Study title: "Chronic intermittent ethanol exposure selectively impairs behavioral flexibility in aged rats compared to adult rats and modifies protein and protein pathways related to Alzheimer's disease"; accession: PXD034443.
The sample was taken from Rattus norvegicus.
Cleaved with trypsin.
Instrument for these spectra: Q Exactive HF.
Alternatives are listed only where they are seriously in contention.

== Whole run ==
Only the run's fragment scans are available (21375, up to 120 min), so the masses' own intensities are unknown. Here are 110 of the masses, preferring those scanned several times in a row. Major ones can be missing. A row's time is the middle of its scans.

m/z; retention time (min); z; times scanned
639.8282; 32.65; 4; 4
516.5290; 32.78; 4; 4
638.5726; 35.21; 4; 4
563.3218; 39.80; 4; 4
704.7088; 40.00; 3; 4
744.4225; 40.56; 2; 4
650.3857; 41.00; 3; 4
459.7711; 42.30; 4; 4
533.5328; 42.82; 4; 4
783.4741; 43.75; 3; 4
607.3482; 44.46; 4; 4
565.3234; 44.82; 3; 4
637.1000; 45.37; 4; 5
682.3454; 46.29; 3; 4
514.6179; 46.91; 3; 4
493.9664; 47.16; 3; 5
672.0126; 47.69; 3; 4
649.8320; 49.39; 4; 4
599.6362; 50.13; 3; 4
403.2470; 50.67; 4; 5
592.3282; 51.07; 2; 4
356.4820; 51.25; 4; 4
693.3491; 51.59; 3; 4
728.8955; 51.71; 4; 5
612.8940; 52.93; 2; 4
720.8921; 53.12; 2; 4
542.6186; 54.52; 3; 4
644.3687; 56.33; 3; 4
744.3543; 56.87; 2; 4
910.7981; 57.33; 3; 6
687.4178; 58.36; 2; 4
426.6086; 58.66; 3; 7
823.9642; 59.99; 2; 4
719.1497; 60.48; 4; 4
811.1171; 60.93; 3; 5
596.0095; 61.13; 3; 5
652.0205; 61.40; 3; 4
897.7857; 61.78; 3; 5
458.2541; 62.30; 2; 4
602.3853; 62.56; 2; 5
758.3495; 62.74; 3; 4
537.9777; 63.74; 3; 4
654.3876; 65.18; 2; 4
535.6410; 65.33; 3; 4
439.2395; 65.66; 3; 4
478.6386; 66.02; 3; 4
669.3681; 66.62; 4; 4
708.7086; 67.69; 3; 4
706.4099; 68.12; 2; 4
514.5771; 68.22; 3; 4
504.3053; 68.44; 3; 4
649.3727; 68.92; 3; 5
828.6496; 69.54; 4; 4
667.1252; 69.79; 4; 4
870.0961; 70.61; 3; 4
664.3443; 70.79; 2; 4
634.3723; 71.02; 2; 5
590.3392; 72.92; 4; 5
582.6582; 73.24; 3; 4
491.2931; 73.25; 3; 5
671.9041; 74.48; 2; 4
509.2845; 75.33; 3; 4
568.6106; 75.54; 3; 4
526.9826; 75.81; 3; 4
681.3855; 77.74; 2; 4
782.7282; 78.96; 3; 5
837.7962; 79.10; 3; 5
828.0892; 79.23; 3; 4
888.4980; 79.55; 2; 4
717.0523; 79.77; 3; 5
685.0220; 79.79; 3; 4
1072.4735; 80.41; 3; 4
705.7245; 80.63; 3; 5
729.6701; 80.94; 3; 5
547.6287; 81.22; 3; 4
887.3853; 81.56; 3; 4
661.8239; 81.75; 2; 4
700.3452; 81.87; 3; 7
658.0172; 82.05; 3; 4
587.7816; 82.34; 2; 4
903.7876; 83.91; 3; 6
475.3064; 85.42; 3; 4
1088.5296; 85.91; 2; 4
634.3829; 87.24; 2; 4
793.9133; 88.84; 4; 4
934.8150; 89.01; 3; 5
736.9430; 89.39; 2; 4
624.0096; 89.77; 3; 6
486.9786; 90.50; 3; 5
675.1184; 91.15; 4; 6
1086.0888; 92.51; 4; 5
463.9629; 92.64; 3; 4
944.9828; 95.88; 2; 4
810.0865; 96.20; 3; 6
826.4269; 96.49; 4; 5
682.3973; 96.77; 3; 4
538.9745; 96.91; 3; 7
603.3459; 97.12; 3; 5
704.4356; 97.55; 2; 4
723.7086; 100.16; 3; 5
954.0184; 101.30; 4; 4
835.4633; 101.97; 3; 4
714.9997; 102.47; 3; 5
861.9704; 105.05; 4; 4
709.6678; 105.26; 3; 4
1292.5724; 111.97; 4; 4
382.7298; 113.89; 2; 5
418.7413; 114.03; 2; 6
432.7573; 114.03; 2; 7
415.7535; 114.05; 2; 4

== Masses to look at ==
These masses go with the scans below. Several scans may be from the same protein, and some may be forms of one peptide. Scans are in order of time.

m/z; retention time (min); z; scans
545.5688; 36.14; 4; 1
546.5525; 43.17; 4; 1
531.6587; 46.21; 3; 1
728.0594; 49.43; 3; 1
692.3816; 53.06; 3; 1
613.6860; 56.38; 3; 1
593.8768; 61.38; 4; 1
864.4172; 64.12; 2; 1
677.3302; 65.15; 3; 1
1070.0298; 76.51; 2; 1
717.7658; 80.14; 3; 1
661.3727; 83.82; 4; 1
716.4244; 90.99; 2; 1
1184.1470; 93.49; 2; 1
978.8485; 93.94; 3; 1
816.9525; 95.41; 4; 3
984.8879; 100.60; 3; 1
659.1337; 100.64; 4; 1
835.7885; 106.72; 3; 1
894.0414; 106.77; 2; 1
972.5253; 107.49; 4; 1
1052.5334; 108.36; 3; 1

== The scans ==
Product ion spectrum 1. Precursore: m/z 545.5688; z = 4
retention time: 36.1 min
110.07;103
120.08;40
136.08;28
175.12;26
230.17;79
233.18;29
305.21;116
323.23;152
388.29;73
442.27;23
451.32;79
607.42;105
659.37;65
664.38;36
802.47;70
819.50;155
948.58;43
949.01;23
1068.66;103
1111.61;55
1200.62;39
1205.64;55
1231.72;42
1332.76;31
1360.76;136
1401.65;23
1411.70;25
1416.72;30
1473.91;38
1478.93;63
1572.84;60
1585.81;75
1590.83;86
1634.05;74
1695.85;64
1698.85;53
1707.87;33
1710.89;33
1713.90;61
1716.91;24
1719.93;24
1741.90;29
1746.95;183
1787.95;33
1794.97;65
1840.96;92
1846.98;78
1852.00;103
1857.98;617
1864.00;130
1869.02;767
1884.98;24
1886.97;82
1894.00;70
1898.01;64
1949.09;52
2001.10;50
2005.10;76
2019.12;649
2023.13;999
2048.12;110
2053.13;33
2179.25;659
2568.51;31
Identified fragments: 136.08 -> imm(Y), 305.21 -> tag ion, 451.32 -> y1, 607.42 -> y2, 802.47 -> y4-NH3, 819.50 -> y4, 1068.66 -> b4, 1111.61 -> y6, 1231.72 -> b5, 1332.76 -> a6, 1360.76 -> b6, 1572.84 -> b8, 2179.25 -> parent
Sequence: (+304.21)-TK(+304.21)TEYEPDRK(+304.21)
Estimated probability: 90%
Protein: Neuronal vesicle trafficking-associated protein 1 (Nsg1, P02683)

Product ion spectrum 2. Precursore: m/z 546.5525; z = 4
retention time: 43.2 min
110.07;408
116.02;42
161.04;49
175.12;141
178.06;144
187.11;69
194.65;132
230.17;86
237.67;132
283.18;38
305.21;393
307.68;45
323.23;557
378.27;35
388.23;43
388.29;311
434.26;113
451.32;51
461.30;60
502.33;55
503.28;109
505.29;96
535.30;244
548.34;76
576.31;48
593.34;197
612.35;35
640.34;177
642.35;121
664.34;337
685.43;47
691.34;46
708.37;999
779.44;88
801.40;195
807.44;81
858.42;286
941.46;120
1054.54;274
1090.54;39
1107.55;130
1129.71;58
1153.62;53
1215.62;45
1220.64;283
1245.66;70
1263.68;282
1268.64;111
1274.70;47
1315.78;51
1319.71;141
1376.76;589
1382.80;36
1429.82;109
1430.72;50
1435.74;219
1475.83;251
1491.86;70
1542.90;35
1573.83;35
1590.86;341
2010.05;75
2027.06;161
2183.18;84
Identified fragments: 110.07 -> imm(H), 175.12 -> y1, 305.21 -> tag ion, 388.23 -> y3, 535.30 -> y4, 664.34 -> y5, 801.40 -> y6, 858.42 -> y7, 941.46 -> y8-H2O, 1054.54 -> y9-H2O, 1153.62 -> y10-H2O, 1268.64 -> y11-H2O, 1382.80 -> b7, 2183.18 -> parent
Sequence: (+304.21)-C(+57.02)K(+304.21)DVLTGHEFNVR
Estimated probability: 99%
Protein: Glycerol-3-phosphate dehydrogenase, mitochondrial (Gpd2, P35571)

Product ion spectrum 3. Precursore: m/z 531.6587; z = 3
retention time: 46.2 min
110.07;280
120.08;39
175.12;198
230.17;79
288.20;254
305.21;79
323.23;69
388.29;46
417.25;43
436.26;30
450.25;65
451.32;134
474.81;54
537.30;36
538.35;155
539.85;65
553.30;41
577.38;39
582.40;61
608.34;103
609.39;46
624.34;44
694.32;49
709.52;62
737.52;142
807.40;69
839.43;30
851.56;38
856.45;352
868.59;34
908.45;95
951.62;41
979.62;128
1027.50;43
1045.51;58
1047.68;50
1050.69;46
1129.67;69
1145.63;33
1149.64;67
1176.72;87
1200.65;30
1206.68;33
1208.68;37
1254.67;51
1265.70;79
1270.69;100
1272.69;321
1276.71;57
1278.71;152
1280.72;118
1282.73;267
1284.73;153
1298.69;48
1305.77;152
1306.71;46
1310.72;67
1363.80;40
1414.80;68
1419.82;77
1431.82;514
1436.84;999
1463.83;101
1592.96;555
Identified fragments: 175.12 -> y1, 288.20 -> y2, 305.21 -> tag ion, 417.25 -> y3, 474.81 -> b3^2, 709.52 -> a1, 737.52 -> b1, 839.43 -> y7-NH3, 856.45 -> y7, 1047.68 -> b4, 1176.72 -> b5, 1305.77 -> b6, 1592.96 -> parent
Sequence: (+304.21)-K(+304.21)PNVEEIR
Estimated probability: 99%
Protein: Rho GTPase-activating protein 39 (Arhgap39, A6HSD4)

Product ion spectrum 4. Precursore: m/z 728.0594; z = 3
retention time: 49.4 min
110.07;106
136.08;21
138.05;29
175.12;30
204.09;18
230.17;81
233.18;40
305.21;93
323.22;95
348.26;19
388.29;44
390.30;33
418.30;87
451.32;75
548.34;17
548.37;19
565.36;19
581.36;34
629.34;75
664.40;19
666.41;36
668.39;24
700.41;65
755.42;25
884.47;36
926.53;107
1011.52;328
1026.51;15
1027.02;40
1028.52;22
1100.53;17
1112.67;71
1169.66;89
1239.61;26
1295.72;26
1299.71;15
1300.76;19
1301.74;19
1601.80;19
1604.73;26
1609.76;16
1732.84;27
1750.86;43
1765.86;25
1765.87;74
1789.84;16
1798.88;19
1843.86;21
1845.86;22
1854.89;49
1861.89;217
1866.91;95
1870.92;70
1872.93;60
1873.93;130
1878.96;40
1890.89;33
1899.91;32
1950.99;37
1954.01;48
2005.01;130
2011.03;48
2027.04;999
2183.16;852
Identified fragments: 136.08 -> imm(Y), 305.21 -> tag ion, 390.30 -> a1, 418.30 -> b1, 451.32 -> y1, 548.34 -> y2-NH3, 565.36 -> y2, 581.36 -> b2, 666.41 -> y3, 668.39 -> b3, 755.42 -> b4, 884.47 -> b5, 926.53 -> y5, 1169.66 -> y7, 1239.61 -> b8-NH3, 1601.80 -> y11
Sequence: (+304.21)-LYSSEESRPYTNK(+304.21)
Estimated probability: 90%
Protein: Cyclin-dependent kinase 13 (Cdk13, A0A8I6AEX0)

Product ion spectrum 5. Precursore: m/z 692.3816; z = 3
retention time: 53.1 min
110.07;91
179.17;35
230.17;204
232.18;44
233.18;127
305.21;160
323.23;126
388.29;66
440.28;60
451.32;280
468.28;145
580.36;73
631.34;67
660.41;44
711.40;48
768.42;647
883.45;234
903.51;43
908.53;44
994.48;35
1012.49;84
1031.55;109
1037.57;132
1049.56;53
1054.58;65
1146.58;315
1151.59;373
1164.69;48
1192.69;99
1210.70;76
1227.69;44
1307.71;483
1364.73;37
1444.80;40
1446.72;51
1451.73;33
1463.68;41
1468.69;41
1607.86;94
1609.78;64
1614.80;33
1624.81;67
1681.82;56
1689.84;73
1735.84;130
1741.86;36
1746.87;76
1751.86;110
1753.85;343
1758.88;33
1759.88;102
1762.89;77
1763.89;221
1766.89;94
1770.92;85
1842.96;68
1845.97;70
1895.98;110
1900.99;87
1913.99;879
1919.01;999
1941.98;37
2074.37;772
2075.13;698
Identified fragments: 305.21 -> tag ion, 440.28 -> a1, 451.32 -> y1, 468.28 -> b1, 580.36 -> y2, 631.34 -> b2, 711.40 -> y3, 768.42 -> y4, 883.45 -> y5, 994.48 -> y6-H2O, 1012.49 -> y6, 1164.69 -> a4, 1192.69 -> b4, 1307.71 -> b5, 1364.73 -> b6, 1444.80 -> y7, 1607.86 -> y8, 1624.81 -> b8, 2075.13 -> parent
Sequence: (+304.21)-YYK(+304.21)EN(+0.98)GMEK(+304.21)
Estimated probability: 99%
Protein: P2X purinoceptor 7 (P2rx7, Q64663)

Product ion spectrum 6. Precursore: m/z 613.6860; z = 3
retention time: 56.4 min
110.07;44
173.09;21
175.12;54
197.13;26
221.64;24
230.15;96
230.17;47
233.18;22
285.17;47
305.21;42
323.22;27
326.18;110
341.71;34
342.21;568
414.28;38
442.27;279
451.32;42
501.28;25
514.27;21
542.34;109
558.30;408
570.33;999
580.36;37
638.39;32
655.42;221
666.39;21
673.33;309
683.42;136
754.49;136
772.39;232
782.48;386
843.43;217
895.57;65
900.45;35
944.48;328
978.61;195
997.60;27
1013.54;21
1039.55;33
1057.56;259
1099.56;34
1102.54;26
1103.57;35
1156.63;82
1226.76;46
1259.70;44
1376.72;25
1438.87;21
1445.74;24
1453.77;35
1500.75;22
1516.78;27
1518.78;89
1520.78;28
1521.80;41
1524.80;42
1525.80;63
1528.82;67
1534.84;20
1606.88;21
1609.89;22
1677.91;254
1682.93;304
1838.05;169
Identified fragments: 110.07 -> imm(H), 173.09 -> int TA, 175.12 -> y1, 221.64 -> b1^2, 305.21 -> tag ion, 326.18 -> y3-NH3, 342.21 -> b3^2, 414.28 -> a1, 442.27 -> b1, 501.28 -> y5, 542.34 -> a2, 558.30 -> y6, 570.33 -> b2, 655.42 -> a3, 666.39 -> b3-NH3, 673.33 -> y7, 683.42 -> b3, 754.49 -> a4, 772.39 -> y8, 782.48 -> b4, 843.43 -> y9, 895.57 -> b5, 944.48 -> y10, 978.61 -> b6-H2O, 1039.55 -> y11-H2O, 1057.56 -> y11, 1156.63 -> y12
Sequence: (+304.21)-HQLVLTAVDGGTPAR
Estimated probability: 99%
Protein: Protocadherin gamma-C5 (Pcdhgc5, C6JUM5)

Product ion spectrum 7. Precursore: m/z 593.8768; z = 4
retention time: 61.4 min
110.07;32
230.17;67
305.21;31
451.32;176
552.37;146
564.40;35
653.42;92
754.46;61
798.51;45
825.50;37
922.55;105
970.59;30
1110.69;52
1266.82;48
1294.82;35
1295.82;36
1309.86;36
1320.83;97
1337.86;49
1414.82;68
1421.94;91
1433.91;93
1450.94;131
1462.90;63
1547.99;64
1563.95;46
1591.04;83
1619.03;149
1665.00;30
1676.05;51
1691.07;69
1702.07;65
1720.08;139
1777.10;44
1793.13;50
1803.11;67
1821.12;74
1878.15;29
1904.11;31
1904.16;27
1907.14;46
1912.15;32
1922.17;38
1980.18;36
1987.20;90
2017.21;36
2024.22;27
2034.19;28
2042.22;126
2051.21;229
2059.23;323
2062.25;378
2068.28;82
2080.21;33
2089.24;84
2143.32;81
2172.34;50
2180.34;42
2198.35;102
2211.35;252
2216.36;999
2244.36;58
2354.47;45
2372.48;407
Identified fragments: 305.21 -> tag ion, 451.32 -> y1, 552.37 -> y2, 653.42 -> y3, 754.46 -> y4, 825.50 -> y5, 922.55 -> y6, 1110.69 -> b4-NH3, 1309.86 -> a6, 1320.83 -> b6-NH3, 1337.86 -> b6, 1433.91 -> b7-NH3, 1450.94 -> b7, 1547.99 -> b8, 1591.04 -> a9, 1619.03 -> b9, 1702.07 -> b10-H2O, 1720.08 -> b10, 1793.13 -> a11, 1803.11 -> b11-H2O, 1821.12 -> b11, 1904.16 -> b12-H2O, 1922.17 -> b12, 2372.48 -> parent
Sequence: (+304.21)-K(+304.21)FSRPLLPATTTK(+304.21)
Estimated probability: 99%
Protein: Pleckstrin and Sec7 domain containing 3 (Psd3, A0A8I5Y8H6)

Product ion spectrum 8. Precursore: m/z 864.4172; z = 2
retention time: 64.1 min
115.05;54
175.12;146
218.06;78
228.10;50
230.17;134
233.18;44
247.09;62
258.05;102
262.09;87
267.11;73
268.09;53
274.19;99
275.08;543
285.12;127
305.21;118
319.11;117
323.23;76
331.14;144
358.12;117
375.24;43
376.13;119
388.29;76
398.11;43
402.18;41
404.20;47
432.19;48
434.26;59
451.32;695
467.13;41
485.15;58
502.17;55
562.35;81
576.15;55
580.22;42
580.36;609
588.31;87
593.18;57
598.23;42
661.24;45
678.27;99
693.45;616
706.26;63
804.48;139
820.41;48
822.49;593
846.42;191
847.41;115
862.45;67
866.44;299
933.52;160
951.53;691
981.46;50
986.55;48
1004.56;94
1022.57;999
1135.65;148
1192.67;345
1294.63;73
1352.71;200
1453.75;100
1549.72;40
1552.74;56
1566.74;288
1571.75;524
Identified fragments: 218.06 -> int C(+57.02)G, 247.09 -> a2, 258.05 -> b2-NH3, 262.09 -> int C(+57.02)T, 275.08 -> b2, 305.21 -> tag ion, 319.11 -> int TC(+57.02)G, 331.14 -> int C(+57.02)GL, 358.12 -> b3-H2O, 376.13 -> b3, 402.18 -> int C(+57.02)GLA, 432.19 -> int TC(+57.02)GL, 451.32 -> y1, 562.35 -> y2-H2O, 576.15 -> b5-NH3, 580.36 -> y2, 593.18 -> b5, 678.27 -> a6, 693.45 -> y3, 706.26 -> b6, 804.48 -> y4-H2O, 822.49 -> y4, 933.52 -> y5-H2O, 951.53 -> y5, 1004.56 -> y6-H2O, 1022.57 -> y6, 1135.65 -> y7, 1192.67 -> y8, 1352.71 -> y9, 1453.75 -> y10
Sequence: NC(+57.02)TC(+57.02)GLAEELEK(+304.21)
Estimated probability: 99%
Protein: Anamorsin (Ciapin1, Q5XID1)

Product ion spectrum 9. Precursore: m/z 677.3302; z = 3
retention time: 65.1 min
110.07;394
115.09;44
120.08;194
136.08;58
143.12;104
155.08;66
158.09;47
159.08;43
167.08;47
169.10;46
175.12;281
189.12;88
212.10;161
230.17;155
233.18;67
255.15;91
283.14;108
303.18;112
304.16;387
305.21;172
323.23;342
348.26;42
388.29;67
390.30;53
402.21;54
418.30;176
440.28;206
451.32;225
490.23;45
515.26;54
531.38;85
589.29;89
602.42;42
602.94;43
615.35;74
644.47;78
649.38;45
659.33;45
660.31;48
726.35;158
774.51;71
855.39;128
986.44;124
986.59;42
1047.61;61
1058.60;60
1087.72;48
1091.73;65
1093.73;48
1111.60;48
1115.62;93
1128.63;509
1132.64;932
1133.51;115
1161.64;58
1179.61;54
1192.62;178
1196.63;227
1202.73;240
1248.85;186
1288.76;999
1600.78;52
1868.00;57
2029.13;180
Identified fragments: 110.07 -> imm(H), 120.08 -> imm(F), 136.08 -> imm(Y), 158.09 -> y1-NH3, 175.12 -> y1, 304.16 -> y2, 305.21 -> tag ion, 490.23 -> y4, 589.29 -> y5, 726.35 -> y6, 855.39 -> y7, 986.44 -> y8, 1133.51 -> y9
Sequence: (+304.21)-PGGAFYFMEHVADER
Estimated probability: 99%
Protein: Methyltransferase like 7A, isoform CRA_a (Mettl7a, A6KCI6)

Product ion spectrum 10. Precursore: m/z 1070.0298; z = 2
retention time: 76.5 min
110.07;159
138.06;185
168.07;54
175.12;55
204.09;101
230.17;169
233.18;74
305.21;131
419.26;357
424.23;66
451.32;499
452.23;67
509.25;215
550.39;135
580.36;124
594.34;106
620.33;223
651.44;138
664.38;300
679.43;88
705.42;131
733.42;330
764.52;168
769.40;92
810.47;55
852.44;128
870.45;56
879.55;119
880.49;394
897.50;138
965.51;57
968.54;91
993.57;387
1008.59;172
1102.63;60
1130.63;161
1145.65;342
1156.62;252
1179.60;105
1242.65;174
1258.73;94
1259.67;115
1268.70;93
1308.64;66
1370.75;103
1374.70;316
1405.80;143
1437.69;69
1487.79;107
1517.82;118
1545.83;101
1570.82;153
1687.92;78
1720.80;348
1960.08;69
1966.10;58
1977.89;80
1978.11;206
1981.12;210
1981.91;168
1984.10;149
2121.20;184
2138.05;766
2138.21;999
Identified fragments: 175.12 -> y1, 305.21 -> tag ion, 419.26 -> b1, 664.38 -> y5, 1179.60 -> y10, 1308.64 -> y11, 1437.69 -> y12, 1720.80 -> y15
Sequence: (+304.21)-NPGEEEGTEIDTLQFR
Estimated probability: 90%
Protein: DNA-directed RNA polymerases I and III subunit RPAC1 (Polr1c, A6JIS7)

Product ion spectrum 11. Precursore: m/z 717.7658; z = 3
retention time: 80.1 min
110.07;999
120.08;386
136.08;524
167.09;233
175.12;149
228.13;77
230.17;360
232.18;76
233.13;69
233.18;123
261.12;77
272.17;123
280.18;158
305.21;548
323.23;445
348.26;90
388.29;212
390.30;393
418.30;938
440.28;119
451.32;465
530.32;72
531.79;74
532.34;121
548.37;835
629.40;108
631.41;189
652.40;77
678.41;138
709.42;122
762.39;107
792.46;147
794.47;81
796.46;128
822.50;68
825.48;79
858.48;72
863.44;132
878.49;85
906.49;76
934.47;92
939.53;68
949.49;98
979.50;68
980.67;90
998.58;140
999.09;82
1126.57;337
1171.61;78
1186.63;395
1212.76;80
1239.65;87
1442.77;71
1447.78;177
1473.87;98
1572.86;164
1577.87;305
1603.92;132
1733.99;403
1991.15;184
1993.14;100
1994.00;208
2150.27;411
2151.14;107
Identified fragments: 120.08 -> imm(F), 136.08 -> imm(Y), 305.21 -> tag ion, 390.30 -> a1, 418.30 -> b1, 451.32 -> y1, 548.37 -> y2, 678.41 -> b3, 825.48 -> b4, 939.53 -> b5, 980.67 -> y3, 1171.61 -> b7, 1212.76 -> y5, 1473.87 -> y7, 1603.92 -> b8, 1733.99 -> y9
Sequence: (+304.21)-LPYFNTMK(+304.21)PK(+304.21)
Estimated probability: 99%
Protein: Cyclin-dependent kinase 13 (Cdk13, A0A8I6AEX0)

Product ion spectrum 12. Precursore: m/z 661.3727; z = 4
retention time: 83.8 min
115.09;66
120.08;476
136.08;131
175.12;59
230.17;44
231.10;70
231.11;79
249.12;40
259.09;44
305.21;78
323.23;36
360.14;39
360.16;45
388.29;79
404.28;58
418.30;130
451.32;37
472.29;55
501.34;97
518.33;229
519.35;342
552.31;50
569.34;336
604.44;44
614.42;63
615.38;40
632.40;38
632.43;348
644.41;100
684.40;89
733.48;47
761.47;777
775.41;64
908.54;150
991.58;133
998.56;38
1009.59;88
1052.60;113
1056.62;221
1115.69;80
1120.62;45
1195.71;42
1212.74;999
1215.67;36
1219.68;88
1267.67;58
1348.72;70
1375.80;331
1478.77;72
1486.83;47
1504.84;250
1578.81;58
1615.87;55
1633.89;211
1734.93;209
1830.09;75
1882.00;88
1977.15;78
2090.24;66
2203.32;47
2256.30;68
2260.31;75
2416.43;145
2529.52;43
Identified fragments: 120.08 -> imm(F), 136.08 -> imm(Y), 175.12 -> y1, 231.10 -> int TE, 231.11 -> int FT-H2O, 249.12 -> int FT, 259.09 -> int EE, 305.21 -> tag ion, 360.14 -> int TEE, 418.30 -> b1, 472.29 -> y4, 501.34 -> b2-H2O, 519.35 -> b2, 552.31 -> y5-NH3, 569.34 -> y5, 604.44 -> a3, 614.42 -> b3-H2O, 632.43 -> b3, 644.41 -> int PNK(+304.21), 733.48 -> a4, 761.47 -> b4, 908.54 -> b5, 991.58 -> b6-H2O, 1009.59 -> b6, 1115.69 -> y7, 1120.62 -> b7-H2O, 1195.71 -> y8-NH3, 1212.74 -> y8, 1267.67 -> b8, 1375.80 -> y9, 1486.83 -> y10-H2O, 1504.84 -> y10, 1615.87 -> y11-H2O, 1633.89 -> y11, 1734.93 -> y12, 1882.00 -> y13
Sequence: (+304.21)-LTIEFTEEYPNK(+304.21)PPTVR
Estimated probability: 99%
Protein: Ubiquitin-conjugating enzyme E2A (Ube2a, F7EWP1)

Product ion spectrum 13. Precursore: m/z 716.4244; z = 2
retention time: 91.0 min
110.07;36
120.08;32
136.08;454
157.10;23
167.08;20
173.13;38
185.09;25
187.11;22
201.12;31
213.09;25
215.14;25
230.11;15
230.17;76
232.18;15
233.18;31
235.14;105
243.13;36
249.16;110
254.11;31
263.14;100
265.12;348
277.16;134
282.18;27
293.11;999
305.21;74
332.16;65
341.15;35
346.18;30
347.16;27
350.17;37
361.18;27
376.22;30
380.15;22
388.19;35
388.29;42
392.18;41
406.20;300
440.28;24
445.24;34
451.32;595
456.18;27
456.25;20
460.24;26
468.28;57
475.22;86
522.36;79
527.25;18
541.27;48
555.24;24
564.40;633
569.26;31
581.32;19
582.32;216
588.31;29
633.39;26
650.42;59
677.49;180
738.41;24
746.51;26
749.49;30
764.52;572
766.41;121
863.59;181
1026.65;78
Identified fragments: 136.08 -> imm(Y), 173.13 -> int SI-CO, 187.11 -> int VS, 201.12 -> int SI, 215.14 -> int EI-CO, 235.14 -> int YV-CO, 243.13 -> int EI, 249.16 -> int IY-CO, 263.14 -> int YV, 265.12 -> a2, 277.16 -> int IY, 293.11 -> b2, 305.21 -> tag ion, 332.16 -> int YVS-H2O, 350.17 -> int YVS, 376.22 -> int IYV, 388.19 -> b3-H2O, 406.20 -> b3, 451.32 -> y1, 541.27 -> a4, 564.40 -> y2, 569.26 -> b4, 677.49 -> y3, 746.51 -> y4-H2O, 764.52 -> y4, 863.59 -> y5, 1026.65 -> y6
Sequence: YEIYVSILK(+304.21)
Estimated probability: 99%
Protein: Pleckstrin and Sec7 domain containing 3 (Psd3, A0A8I5Y8H6)

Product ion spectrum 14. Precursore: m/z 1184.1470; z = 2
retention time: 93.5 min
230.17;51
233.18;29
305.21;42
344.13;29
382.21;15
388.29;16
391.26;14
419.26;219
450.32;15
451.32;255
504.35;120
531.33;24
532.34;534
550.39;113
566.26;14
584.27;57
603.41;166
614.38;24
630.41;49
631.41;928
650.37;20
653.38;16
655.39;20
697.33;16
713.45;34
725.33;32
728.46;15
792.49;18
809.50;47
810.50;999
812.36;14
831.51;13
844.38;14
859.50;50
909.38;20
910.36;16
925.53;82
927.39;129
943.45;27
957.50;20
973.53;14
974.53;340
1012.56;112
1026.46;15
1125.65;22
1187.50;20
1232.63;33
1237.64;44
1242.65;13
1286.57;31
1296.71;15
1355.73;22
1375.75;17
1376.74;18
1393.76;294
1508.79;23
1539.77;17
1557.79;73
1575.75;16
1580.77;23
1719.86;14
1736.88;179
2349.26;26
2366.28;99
Identified fragments: 305.21 -> tag ion, 344.13 -> int PMD, 382.21 -> int PNGL, 391.26 -> a1, 419.26 -> b1, 451.32 -> y1, 504.35 -> a2, 532.34 -> b2, 550.39 -> y2, 584.27 -> int PNGLSD, 603.41 -> a3, 614.38 -> b3-NH3, 631.41 -> b3, 713.45 -> y3, 728.46 -> b4, 792.49 -> y4-H2O, 810.50 -> y4, 831.51 -> a5, 859.50 -> b5, 925.53 -> y5, 957.50 -> b6-NH3, 974.53 -> b6, 1012.56 -> y6, 1125.65 -> y7, 1242.65 -> b9, 1296.71 -> y9, 1355.73 -> b10, 1375.75 -> y10-H2O, 1376.74 -> y10-NH3, 1393.76 -> y10, 1508.79 -> y11, 1539.77 -> b12-H2O, 1557.79 -> b12, 1719.86 -> y13-NH3, 1736.88 -> y13
Sequence: (+304.21)-NLVPMDPNGLSDPYVK(+304.21)
Estimated probability: 99%
Protein: Protein kinase C beta type (Prkcb, P68403)

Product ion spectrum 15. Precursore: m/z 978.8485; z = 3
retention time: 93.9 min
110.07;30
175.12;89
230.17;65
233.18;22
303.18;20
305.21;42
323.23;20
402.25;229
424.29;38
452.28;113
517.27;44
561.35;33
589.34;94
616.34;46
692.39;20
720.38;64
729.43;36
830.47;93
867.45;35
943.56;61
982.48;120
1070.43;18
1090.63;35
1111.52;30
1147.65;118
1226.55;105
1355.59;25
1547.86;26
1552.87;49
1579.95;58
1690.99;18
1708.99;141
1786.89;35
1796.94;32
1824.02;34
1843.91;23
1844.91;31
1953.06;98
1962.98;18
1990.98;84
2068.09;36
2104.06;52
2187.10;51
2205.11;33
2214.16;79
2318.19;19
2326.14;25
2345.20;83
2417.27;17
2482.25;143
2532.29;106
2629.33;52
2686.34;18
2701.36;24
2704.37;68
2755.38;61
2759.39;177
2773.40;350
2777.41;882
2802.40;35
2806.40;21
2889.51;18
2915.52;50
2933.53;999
Identified fragments: 110.07 -> imm(H), 175.12 -> y1, 303.18 -> y2, 305.21 -> tag ion, 402.25 -> y3, 424.29 -> a1, 452.28 -> b1, 517.27 -> y4, 561.35 -> a2, 589.34 -> b2, 616.34 -> y5, 692.39 -> a3, 720.38 -> b3, 729.43 -> y6, 830.47 -> y7, 867.45 -> b4, 943.56 -> y8, 982.48 -> b5, 1090.63 -> y9, 1111.52 -> b6, 1147.65 -> y10, 1226.55 -> b7, 1355.59 -> b8, 1579.95 -> y11, 1690.99 -> y12-H2O, 1708.99 -> y12, 1824.02 -> y13, 1844.91 -> b10, 1953.06 -> y14, 2068.09 -> y15
Sequence: (+304.21)-FHMFDEDEK(+304.21)GFITIVDVQR
Estimated probability: 99%
Protein: Glycerol-3-phosphate dehydrogenase, mitochondrial (Gpd2, P35571)

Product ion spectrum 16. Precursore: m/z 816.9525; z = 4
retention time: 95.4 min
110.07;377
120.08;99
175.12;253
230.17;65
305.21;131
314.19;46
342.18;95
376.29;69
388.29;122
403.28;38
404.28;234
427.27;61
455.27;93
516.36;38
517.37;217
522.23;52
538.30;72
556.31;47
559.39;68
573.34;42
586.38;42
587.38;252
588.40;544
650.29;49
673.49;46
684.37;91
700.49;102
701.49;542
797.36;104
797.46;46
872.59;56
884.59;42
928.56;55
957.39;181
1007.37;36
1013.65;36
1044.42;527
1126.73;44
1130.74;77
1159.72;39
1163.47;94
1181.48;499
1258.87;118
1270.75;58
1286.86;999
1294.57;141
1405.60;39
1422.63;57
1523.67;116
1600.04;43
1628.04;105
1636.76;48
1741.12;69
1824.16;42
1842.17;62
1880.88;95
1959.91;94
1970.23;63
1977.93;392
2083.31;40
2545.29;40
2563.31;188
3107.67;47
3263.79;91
Identified fragments: 110.07 -> imm(H), 120.08 -> imm(F), 175.12 -> y1, 305.21 -> tag ion, 342.18 -> int PPF, 376.29 -> a1, 404.28 -> b1, 455.27 -> int PPFL, 517.37 -> b2, 522.23 -> y4, 556.31 -> int PPFLT, 587.38 -> int PGK(+304.21), 588.40 -> b3, 650.29 -> y5, 673.49 -> a4, 684.37 -> int PPFLTQ, 701.49 -> b4, 797.36 -> y6, 928.56 -> int PGK(+304.21)PPF, 957.39 -> y7, 1044.42 -> y8, 1163.47 -> y9-H2O, 1181.48 -> y9, 1294.57 -> y10, 1405.60 -> y11-NH3, 1422.63 -> y11, 1523.67 -> y12, 1636.76 -> y13, 1880.88 -> y15, 1959.91 -> y16-H2O, 1977.93 -> y16
Sequence: (+304.21)-VLALPGK(+304.21)PPFLTQLHSC(+57.02)FQTMDR
Estimated probability: 99%
Protein: Protein kinase C beta type (Prkcb, P68403)

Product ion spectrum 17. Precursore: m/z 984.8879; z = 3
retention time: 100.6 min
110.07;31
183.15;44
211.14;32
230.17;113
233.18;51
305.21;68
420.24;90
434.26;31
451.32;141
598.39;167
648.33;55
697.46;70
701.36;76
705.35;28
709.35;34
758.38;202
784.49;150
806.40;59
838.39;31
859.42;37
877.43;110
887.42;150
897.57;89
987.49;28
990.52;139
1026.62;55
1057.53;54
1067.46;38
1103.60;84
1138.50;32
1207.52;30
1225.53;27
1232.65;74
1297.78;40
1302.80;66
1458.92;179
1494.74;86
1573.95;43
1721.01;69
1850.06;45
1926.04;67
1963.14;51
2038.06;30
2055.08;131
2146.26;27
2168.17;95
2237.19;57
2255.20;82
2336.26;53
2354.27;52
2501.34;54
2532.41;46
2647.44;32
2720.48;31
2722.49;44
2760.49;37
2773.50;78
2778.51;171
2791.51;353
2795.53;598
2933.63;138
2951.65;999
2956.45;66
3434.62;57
Identified fragments: 305.21 -> tag ion, 420.24 -> b1, 451.32 -> y1, 598.39 -> y2, 648.33 -> b3, 697.46 -> y3, 705.35 -> b4, 784.49 -> y4, 806.40 -> b5, 859.42 -> b6-H2O, 877.43 -> b6, 897.57 -> y5, 990.52 -> b7, 1026.62 -> y6, 1103.60 -> b8, 1232.65 -> b9, 1458.92 -> y7, 1494.74 -> b11, 1573.95 -> y8, 1721.01 -> y9, 1850.06 -> y10, 1963.14 -> y11, 2038.06 -> b13-H2O
Sequence: (+304.21)-DNNGTALLEFDK(+304.21)ELSVFK(+304.21)
Estimated probability: 99%
Protein: Inositol polyphosphate-5-phosphatase A (Inpp5a, D3ZZX1)

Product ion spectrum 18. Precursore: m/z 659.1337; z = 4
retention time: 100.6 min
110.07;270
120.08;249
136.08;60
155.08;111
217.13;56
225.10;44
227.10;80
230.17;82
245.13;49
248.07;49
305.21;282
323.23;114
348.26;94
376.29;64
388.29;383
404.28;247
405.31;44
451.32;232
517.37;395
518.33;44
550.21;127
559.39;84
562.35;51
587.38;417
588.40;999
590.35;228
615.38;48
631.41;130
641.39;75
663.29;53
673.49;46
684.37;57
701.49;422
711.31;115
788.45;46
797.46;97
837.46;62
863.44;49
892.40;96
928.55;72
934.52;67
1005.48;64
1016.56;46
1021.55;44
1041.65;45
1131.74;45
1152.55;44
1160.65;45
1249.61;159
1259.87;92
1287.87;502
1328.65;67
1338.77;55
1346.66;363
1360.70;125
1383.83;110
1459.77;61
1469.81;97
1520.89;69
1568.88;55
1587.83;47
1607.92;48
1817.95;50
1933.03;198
Compared with scan 16, the neutral mass is about 631.28 Da lighter. The peaks in common include that scan's b1, b2, b3 and b4. Shifted by that mass: that scan's y9 to 550.21 (y4 here), y10 to 663.29 (y5 here), y12 to 892.40 (y7 here), y13 to 1005.48 (y8 here), y15 to 1249.61 (y10 here).
Identified fragments: 110.07 -> imm(H), 120.08 -> imm(F), 155.08 -> int PG, 217.13 -> int PF-CO, 225.10 -> int HS, 245.13 -> int PF, 248.07 -> int SC(+57.02), 305.21 -> tag ion, 376.29 -> a1, 404.28 -> b1, 517.37 -> b2, 550.21 -> y4, 587.38 -> int PGK(+304.21), 588.40 -> b3, 663.29 -> y5, 673.49 -> a4, 684.37 -> int PPFLTQ, 701.49 -> b4, 892.40 -> y7, 928.55 -> int PGK(+304.21)PPF, 1005.48 -> y8, 1152.55 -> y9, 1249.61 -> y10, 1259.87 -> a7, 1287.87 -> b7, 1328.65 -> y11-H2O, 1346.66 -> y11, 1933.03 -> y14
Sequence: (+304.21)-VLALPGK(+304.21)PPFLTQLHSC(+57.02)F
Estimated probability: 99%
Protein: Protein kinase C beta type (Prkcb, P68403)

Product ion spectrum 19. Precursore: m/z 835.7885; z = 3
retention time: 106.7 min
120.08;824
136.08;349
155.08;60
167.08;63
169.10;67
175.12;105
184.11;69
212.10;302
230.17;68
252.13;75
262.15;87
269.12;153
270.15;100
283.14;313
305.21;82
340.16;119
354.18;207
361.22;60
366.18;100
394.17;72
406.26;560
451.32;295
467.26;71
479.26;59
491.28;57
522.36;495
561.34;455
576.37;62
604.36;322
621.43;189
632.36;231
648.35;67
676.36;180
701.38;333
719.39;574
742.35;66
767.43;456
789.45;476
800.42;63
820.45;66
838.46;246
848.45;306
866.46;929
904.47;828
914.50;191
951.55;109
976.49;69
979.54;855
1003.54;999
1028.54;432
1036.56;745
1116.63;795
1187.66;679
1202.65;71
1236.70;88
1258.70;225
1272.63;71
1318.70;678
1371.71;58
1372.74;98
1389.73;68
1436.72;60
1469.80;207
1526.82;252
Identified fragments: 120.08 -> imm(F), 155.08 -> int GP, 175.12 -> y1, 184.11 -> int PN-CO, 212.10 -> int PN, 262.15 -> y2, 269.12 -> int GPN, 283.14 -> int PNA, 305.21 -> tag ion, 340.16 -> int GPNA, 354.18 -> int PNAA, 361.22 -> y3, 406.26 -> b1, 467.26 -> int PNAAL, 561.34 -> y5, 604.36 -> a3, 632.36 -> b3, 676.36 -> y6, 701.38 -> b4-H2O, 719.39 -> b4, 789.45 -> y7, 820.45 -> y16^2, 838.46 -> a5, 848.45 -> b5-H2O, 866.46 -> b5, 904.47 -> y8, 951.55 -> a6, 979.54 -> b6, 1003.54 -> y9, 1036.56 -> b7, 1116.63 -> y10, 1187.66 -> y11, 1258.70 -> y12, 1318.70 -> b10, 1371.71 -> b11-H2O, 1372.74 -> y13, 1389.73 -> b11, 1469.80 -> y14, 1526.82 -> y15
Sequence: (+304.21)-TPESFLGPNAALVDLDSLVSR
Estimated probability: 99%
Protein: Epsin-1 (Epn1, O88339)

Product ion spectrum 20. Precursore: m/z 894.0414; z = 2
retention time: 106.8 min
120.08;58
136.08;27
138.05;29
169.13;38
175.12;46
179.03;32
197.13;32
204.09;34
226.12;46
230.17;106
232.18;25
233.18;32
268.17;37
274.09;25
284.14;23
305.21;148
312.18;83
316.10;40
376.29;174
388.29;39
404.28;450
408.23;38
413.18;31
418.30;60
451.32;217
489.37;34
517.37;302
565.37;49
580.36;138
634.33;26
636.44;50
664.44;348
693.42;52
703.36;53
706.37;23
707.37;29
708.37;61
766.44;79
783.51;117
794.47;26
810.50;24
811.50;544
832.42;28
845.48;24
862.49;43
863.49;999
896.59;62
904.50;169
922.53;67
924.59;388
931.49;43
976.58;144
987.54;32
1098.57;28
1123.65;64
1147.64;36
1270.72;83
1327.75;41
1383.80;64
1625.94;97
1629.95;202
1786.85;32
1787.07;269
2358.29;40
Identified fragments: 120.08 -> imm(F), 284.14 -> int PW, 305.21 -> tag ion, 376.29 -> a1, 404.28 -> b1, 408.23 -> int IFF, 413.18 -> int PWE, 451.32 -> y1, 489.37 -> a2, 517.37 -> b2, 580.36 -> y2, 636.44 -> a3, 664.44 -> b3, 766.44 -> y3, 783.51 -> a4, 811.50 -> b4, 845.48 -> y4-H2O, 863.49 -> y4, 896.59 -> a5, 924.59 -> b5, 976.58 -> y5, 1123.65 -> y6, 1270.72 -> y7, 1383.80 -> y8, 1787.07 -> parent
Sequence: (+304.21)-VIFFLPWEK(+304.21)
Estimated probability: 99%
Protein: Glycerol-3-phosphate dehydrogenase, mitochondrial (Gpd2, P35571)

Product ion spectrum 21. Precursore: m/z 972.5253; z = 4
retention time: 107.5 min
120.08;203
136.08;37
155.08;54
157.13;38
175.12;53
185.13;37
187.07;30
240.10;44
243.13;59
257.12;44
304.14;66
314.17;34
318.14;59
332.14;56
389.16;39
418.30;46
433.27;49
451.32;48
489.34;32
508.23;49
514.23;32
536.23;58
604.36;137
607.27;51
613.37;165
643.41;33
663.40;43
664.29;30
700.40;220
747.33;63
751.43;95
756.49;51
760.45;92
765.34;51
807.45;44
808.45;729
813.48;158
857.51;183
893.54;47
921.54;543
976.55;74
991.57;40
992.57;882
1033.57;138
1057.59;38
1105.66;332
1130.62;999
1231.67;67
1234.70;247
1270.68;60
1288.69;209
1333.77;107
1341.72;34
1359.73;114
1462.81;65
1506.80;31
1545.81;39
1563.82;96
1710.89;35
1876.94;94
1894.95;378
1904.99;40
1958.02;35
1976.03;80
Identified fragments: 120.08 -> imm(F), 433.27 -> b1, 451.32 -> y1, 643.41 -> b3, 663.40 -> y3, 756.49 -> b4, 760.45 -> y4, 857.51 -> y5, 1057.59 -> b7, 1958.02 -> b15-H2O, 1976.03 -> b15
Sequence: (+304.21)-QPLLEDGFDTIPLMTPLDVNQLQFPPPDK(+304.21)
Estimated probability: 90%
Protein: Neuronal vesicle trafficking-associated protein 1 (Nsg1, P02683)

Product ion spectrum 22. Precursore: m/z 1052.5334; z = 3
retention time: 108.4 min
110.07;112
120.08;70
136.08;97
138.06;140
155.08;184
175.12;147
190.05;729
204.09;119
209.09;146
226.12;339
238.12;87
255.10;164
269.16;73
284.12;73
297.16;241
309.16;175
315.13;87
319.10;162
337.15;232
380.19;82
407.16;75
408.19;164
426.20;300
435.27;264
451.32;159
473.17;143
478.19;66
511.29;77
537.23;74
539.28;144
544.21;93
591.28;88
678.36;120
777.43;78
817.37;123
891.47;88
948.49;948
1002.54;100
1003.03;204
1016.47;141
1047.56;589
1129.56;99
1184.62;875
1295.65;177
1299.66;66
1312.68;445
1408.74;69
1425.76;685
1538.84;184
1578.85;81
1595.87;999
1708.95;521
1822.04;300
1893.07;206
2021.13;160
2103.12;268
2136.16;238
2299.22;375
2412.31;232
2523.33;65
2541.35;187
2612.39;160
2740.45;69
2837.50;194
Identified fragments: 110.07 -> imm(H), 120.08 -> imm(F), 136.08 -> imm(Y), 155.08 -> int PG, 175.12 -> y1, 190.05 -> b1, 226.12 -> int PGA, 255.10 -> b2-CH4SO, 284.12 -> int EPG, 297.16 -> int PGAA, 315.13 -> int DQA, 319.10 -> b2, 407.16 -> int YDQ, 426.20 -> int PGAAE, 435.27 -> y3, 473.17 -> b4, 478.19 -> int YDQA, 539.28 -> int PGAAEL, 544.21 -> b5, 678.36 -> y5, 777.43 -> y6, 891.47 -> y7, 948.49 -> y8, 1047.56 -> y9, 1184.62 -> y10, 1295.65 -> y11-NH3, 1312.68 -> y11, 1408.74 -> y12-NH3, 1425.76 -> y12, 1538.84 -> y13, 1578.85 -> y14-NH3, 1595.87 -> y14, 1708.95 -> y15, 1822.04 -> y16, 1893.07 -> y17, 2021.13 -> y18, 2136.16 -> y19, 2299.22 -> y20, 2412.31 -> y21, 2523.33 -> y22-H2O, 2541.35 -> y22, 2612.39 -> y23, 2740.45 -> y25, 2837.50 -> y26
Sequence: (+42.01)-M(+15.99)EPGAAELYDQALLGILQHVGNVQDFLR
Estimated probability: 99%
Protein: NudC domain containing 3 (Nudcd3, A0A8I6A4I4)

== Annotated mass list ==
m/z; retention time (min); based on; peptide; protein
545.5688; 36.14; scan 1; (+304.21)-TK(+304.21)TEYEPDRK(+304.21); Nsg1
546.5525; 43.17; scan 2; (+304.21)-C(+57.02)K(+304.21)DVLTGHEFNVR; Gpd2
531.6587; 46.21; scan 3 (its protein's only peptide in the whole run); (+304.21)-K(+304.21)PNVEEIR; Arhgap39 (rests on one peptide)
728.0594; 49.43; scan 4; (+304.21)-LYSSEESRPYTNK(+304.21); Cdk13
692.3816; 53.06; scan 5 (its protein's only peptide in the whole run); (+304.21)-YYK(+304.21)EN(+0.98)GMEK(+304.21); P2rx7 (rests on one peptide)
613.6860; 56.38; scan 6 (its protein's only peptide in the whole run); (+304.21)-HQLVLTAVDGGTPAR; Pcdhgc5 (rests on one peptide)
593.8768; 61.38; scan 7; (+304.21)-K(+304.21)FSRPLLPATTTK(+304.21); Psd3
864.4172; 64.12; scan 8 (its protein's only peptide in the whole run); NC(+57.02)TC(+57.02)GLAEELEK(+304.21); Ciapin1 (rests on one peptide)
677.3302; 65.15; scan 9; (+304.21)-PGGAFYFMEHVADER; Mettl7a
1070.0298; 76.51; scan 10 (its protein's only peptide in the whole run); (+304.21)-NPGEEEGTEIDTLQFR; Polr1c (rests on one peptide)
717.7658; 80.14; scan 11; (+304.21)-LPYFNTMK(+304.21)PK(+304.21); Cdk13
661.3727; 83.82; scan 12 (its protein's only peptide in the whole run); (+304.21)-LTIEFTEEYPNK(+304.21)PPTVR; Ube2a (rests on one peptide)
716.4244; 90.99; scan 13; YEIYVSILK(+304.21); Psd3
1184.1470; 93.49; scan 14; (+304.21)-NLVPMDPNGLSDPYVK(+304.21); Prkcb
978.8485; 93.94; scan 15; (+304.21)-FHMFDEDEK(+304.21)GFITIVDVQR; Gpd2
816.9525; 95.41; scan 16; (+304.21)-VLALPGK(+304.21)PPFLTQLHSC(+57.02)FQTMDR; Prkcb
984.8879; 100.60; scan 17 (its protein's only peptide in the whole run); (+304.21)-DNNGTALLEFDK(+304.21)ELSVFK(+304.21); Inpp5a (rests on one peptide)
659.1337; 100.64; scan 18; (+304.21)-VLALPGK(+304.21)PPFLTQLHSC(+57.02)F; Prkcb
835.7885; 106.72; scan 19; (+304.21)-TPESFLGPNAALVDLDSLVSR; Epn1
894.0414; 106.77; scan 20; (+304.21)-VIFFLPWEK(+304.21); Gpd2
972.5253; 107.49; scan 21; (+304.21)-QPLLEDGFDTIPLMTPLDVNQLQFPPPDK(+304.21); Nsg1
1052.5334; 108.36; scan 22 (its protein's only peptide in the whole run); (+42.01)-M(+15.99)EPGAAELYDQALLGILQHVGNVQDFLR; Nudcd3 (rests on one peptide)

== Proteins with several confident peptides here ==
- Scans 1 and 21: 2 peptides of Neuronal vesicle trafficking-associated protein 1 (Nsg1, P02683). These scans cover residues 15-43 and 48-57 of its 185 residues.
- Scans 2, 15 and 20: 3 peptides of Glycerol-3-phosphate dehydrogenase, mitochondrial (Gpd2, P35571). These scans cover residues 270-282, 340-348 and 632-650 of its 727 residues.
- Scans 4 and 11: 2 peptides of Cyclin-dependent kinase 13 (Cdk13, A0A8I6AEX0). These scans cover residues 861-873 and 944-953 of its 1527 residues.
- Scans 7 and 13: 2 peptides of Pleckstrin and Sec7 domain containing 3 (Psd3, A0A8I5Y8H6). These scans cover residues 1162-1174 and 1229-1237 of its 1296 residues.
- Scans 14, 16 and 18: 3 peptides of Protein kinase C beta type (Prkcb, P68403). These scans cover residues 182-197 and 393-415 of its 671 residues.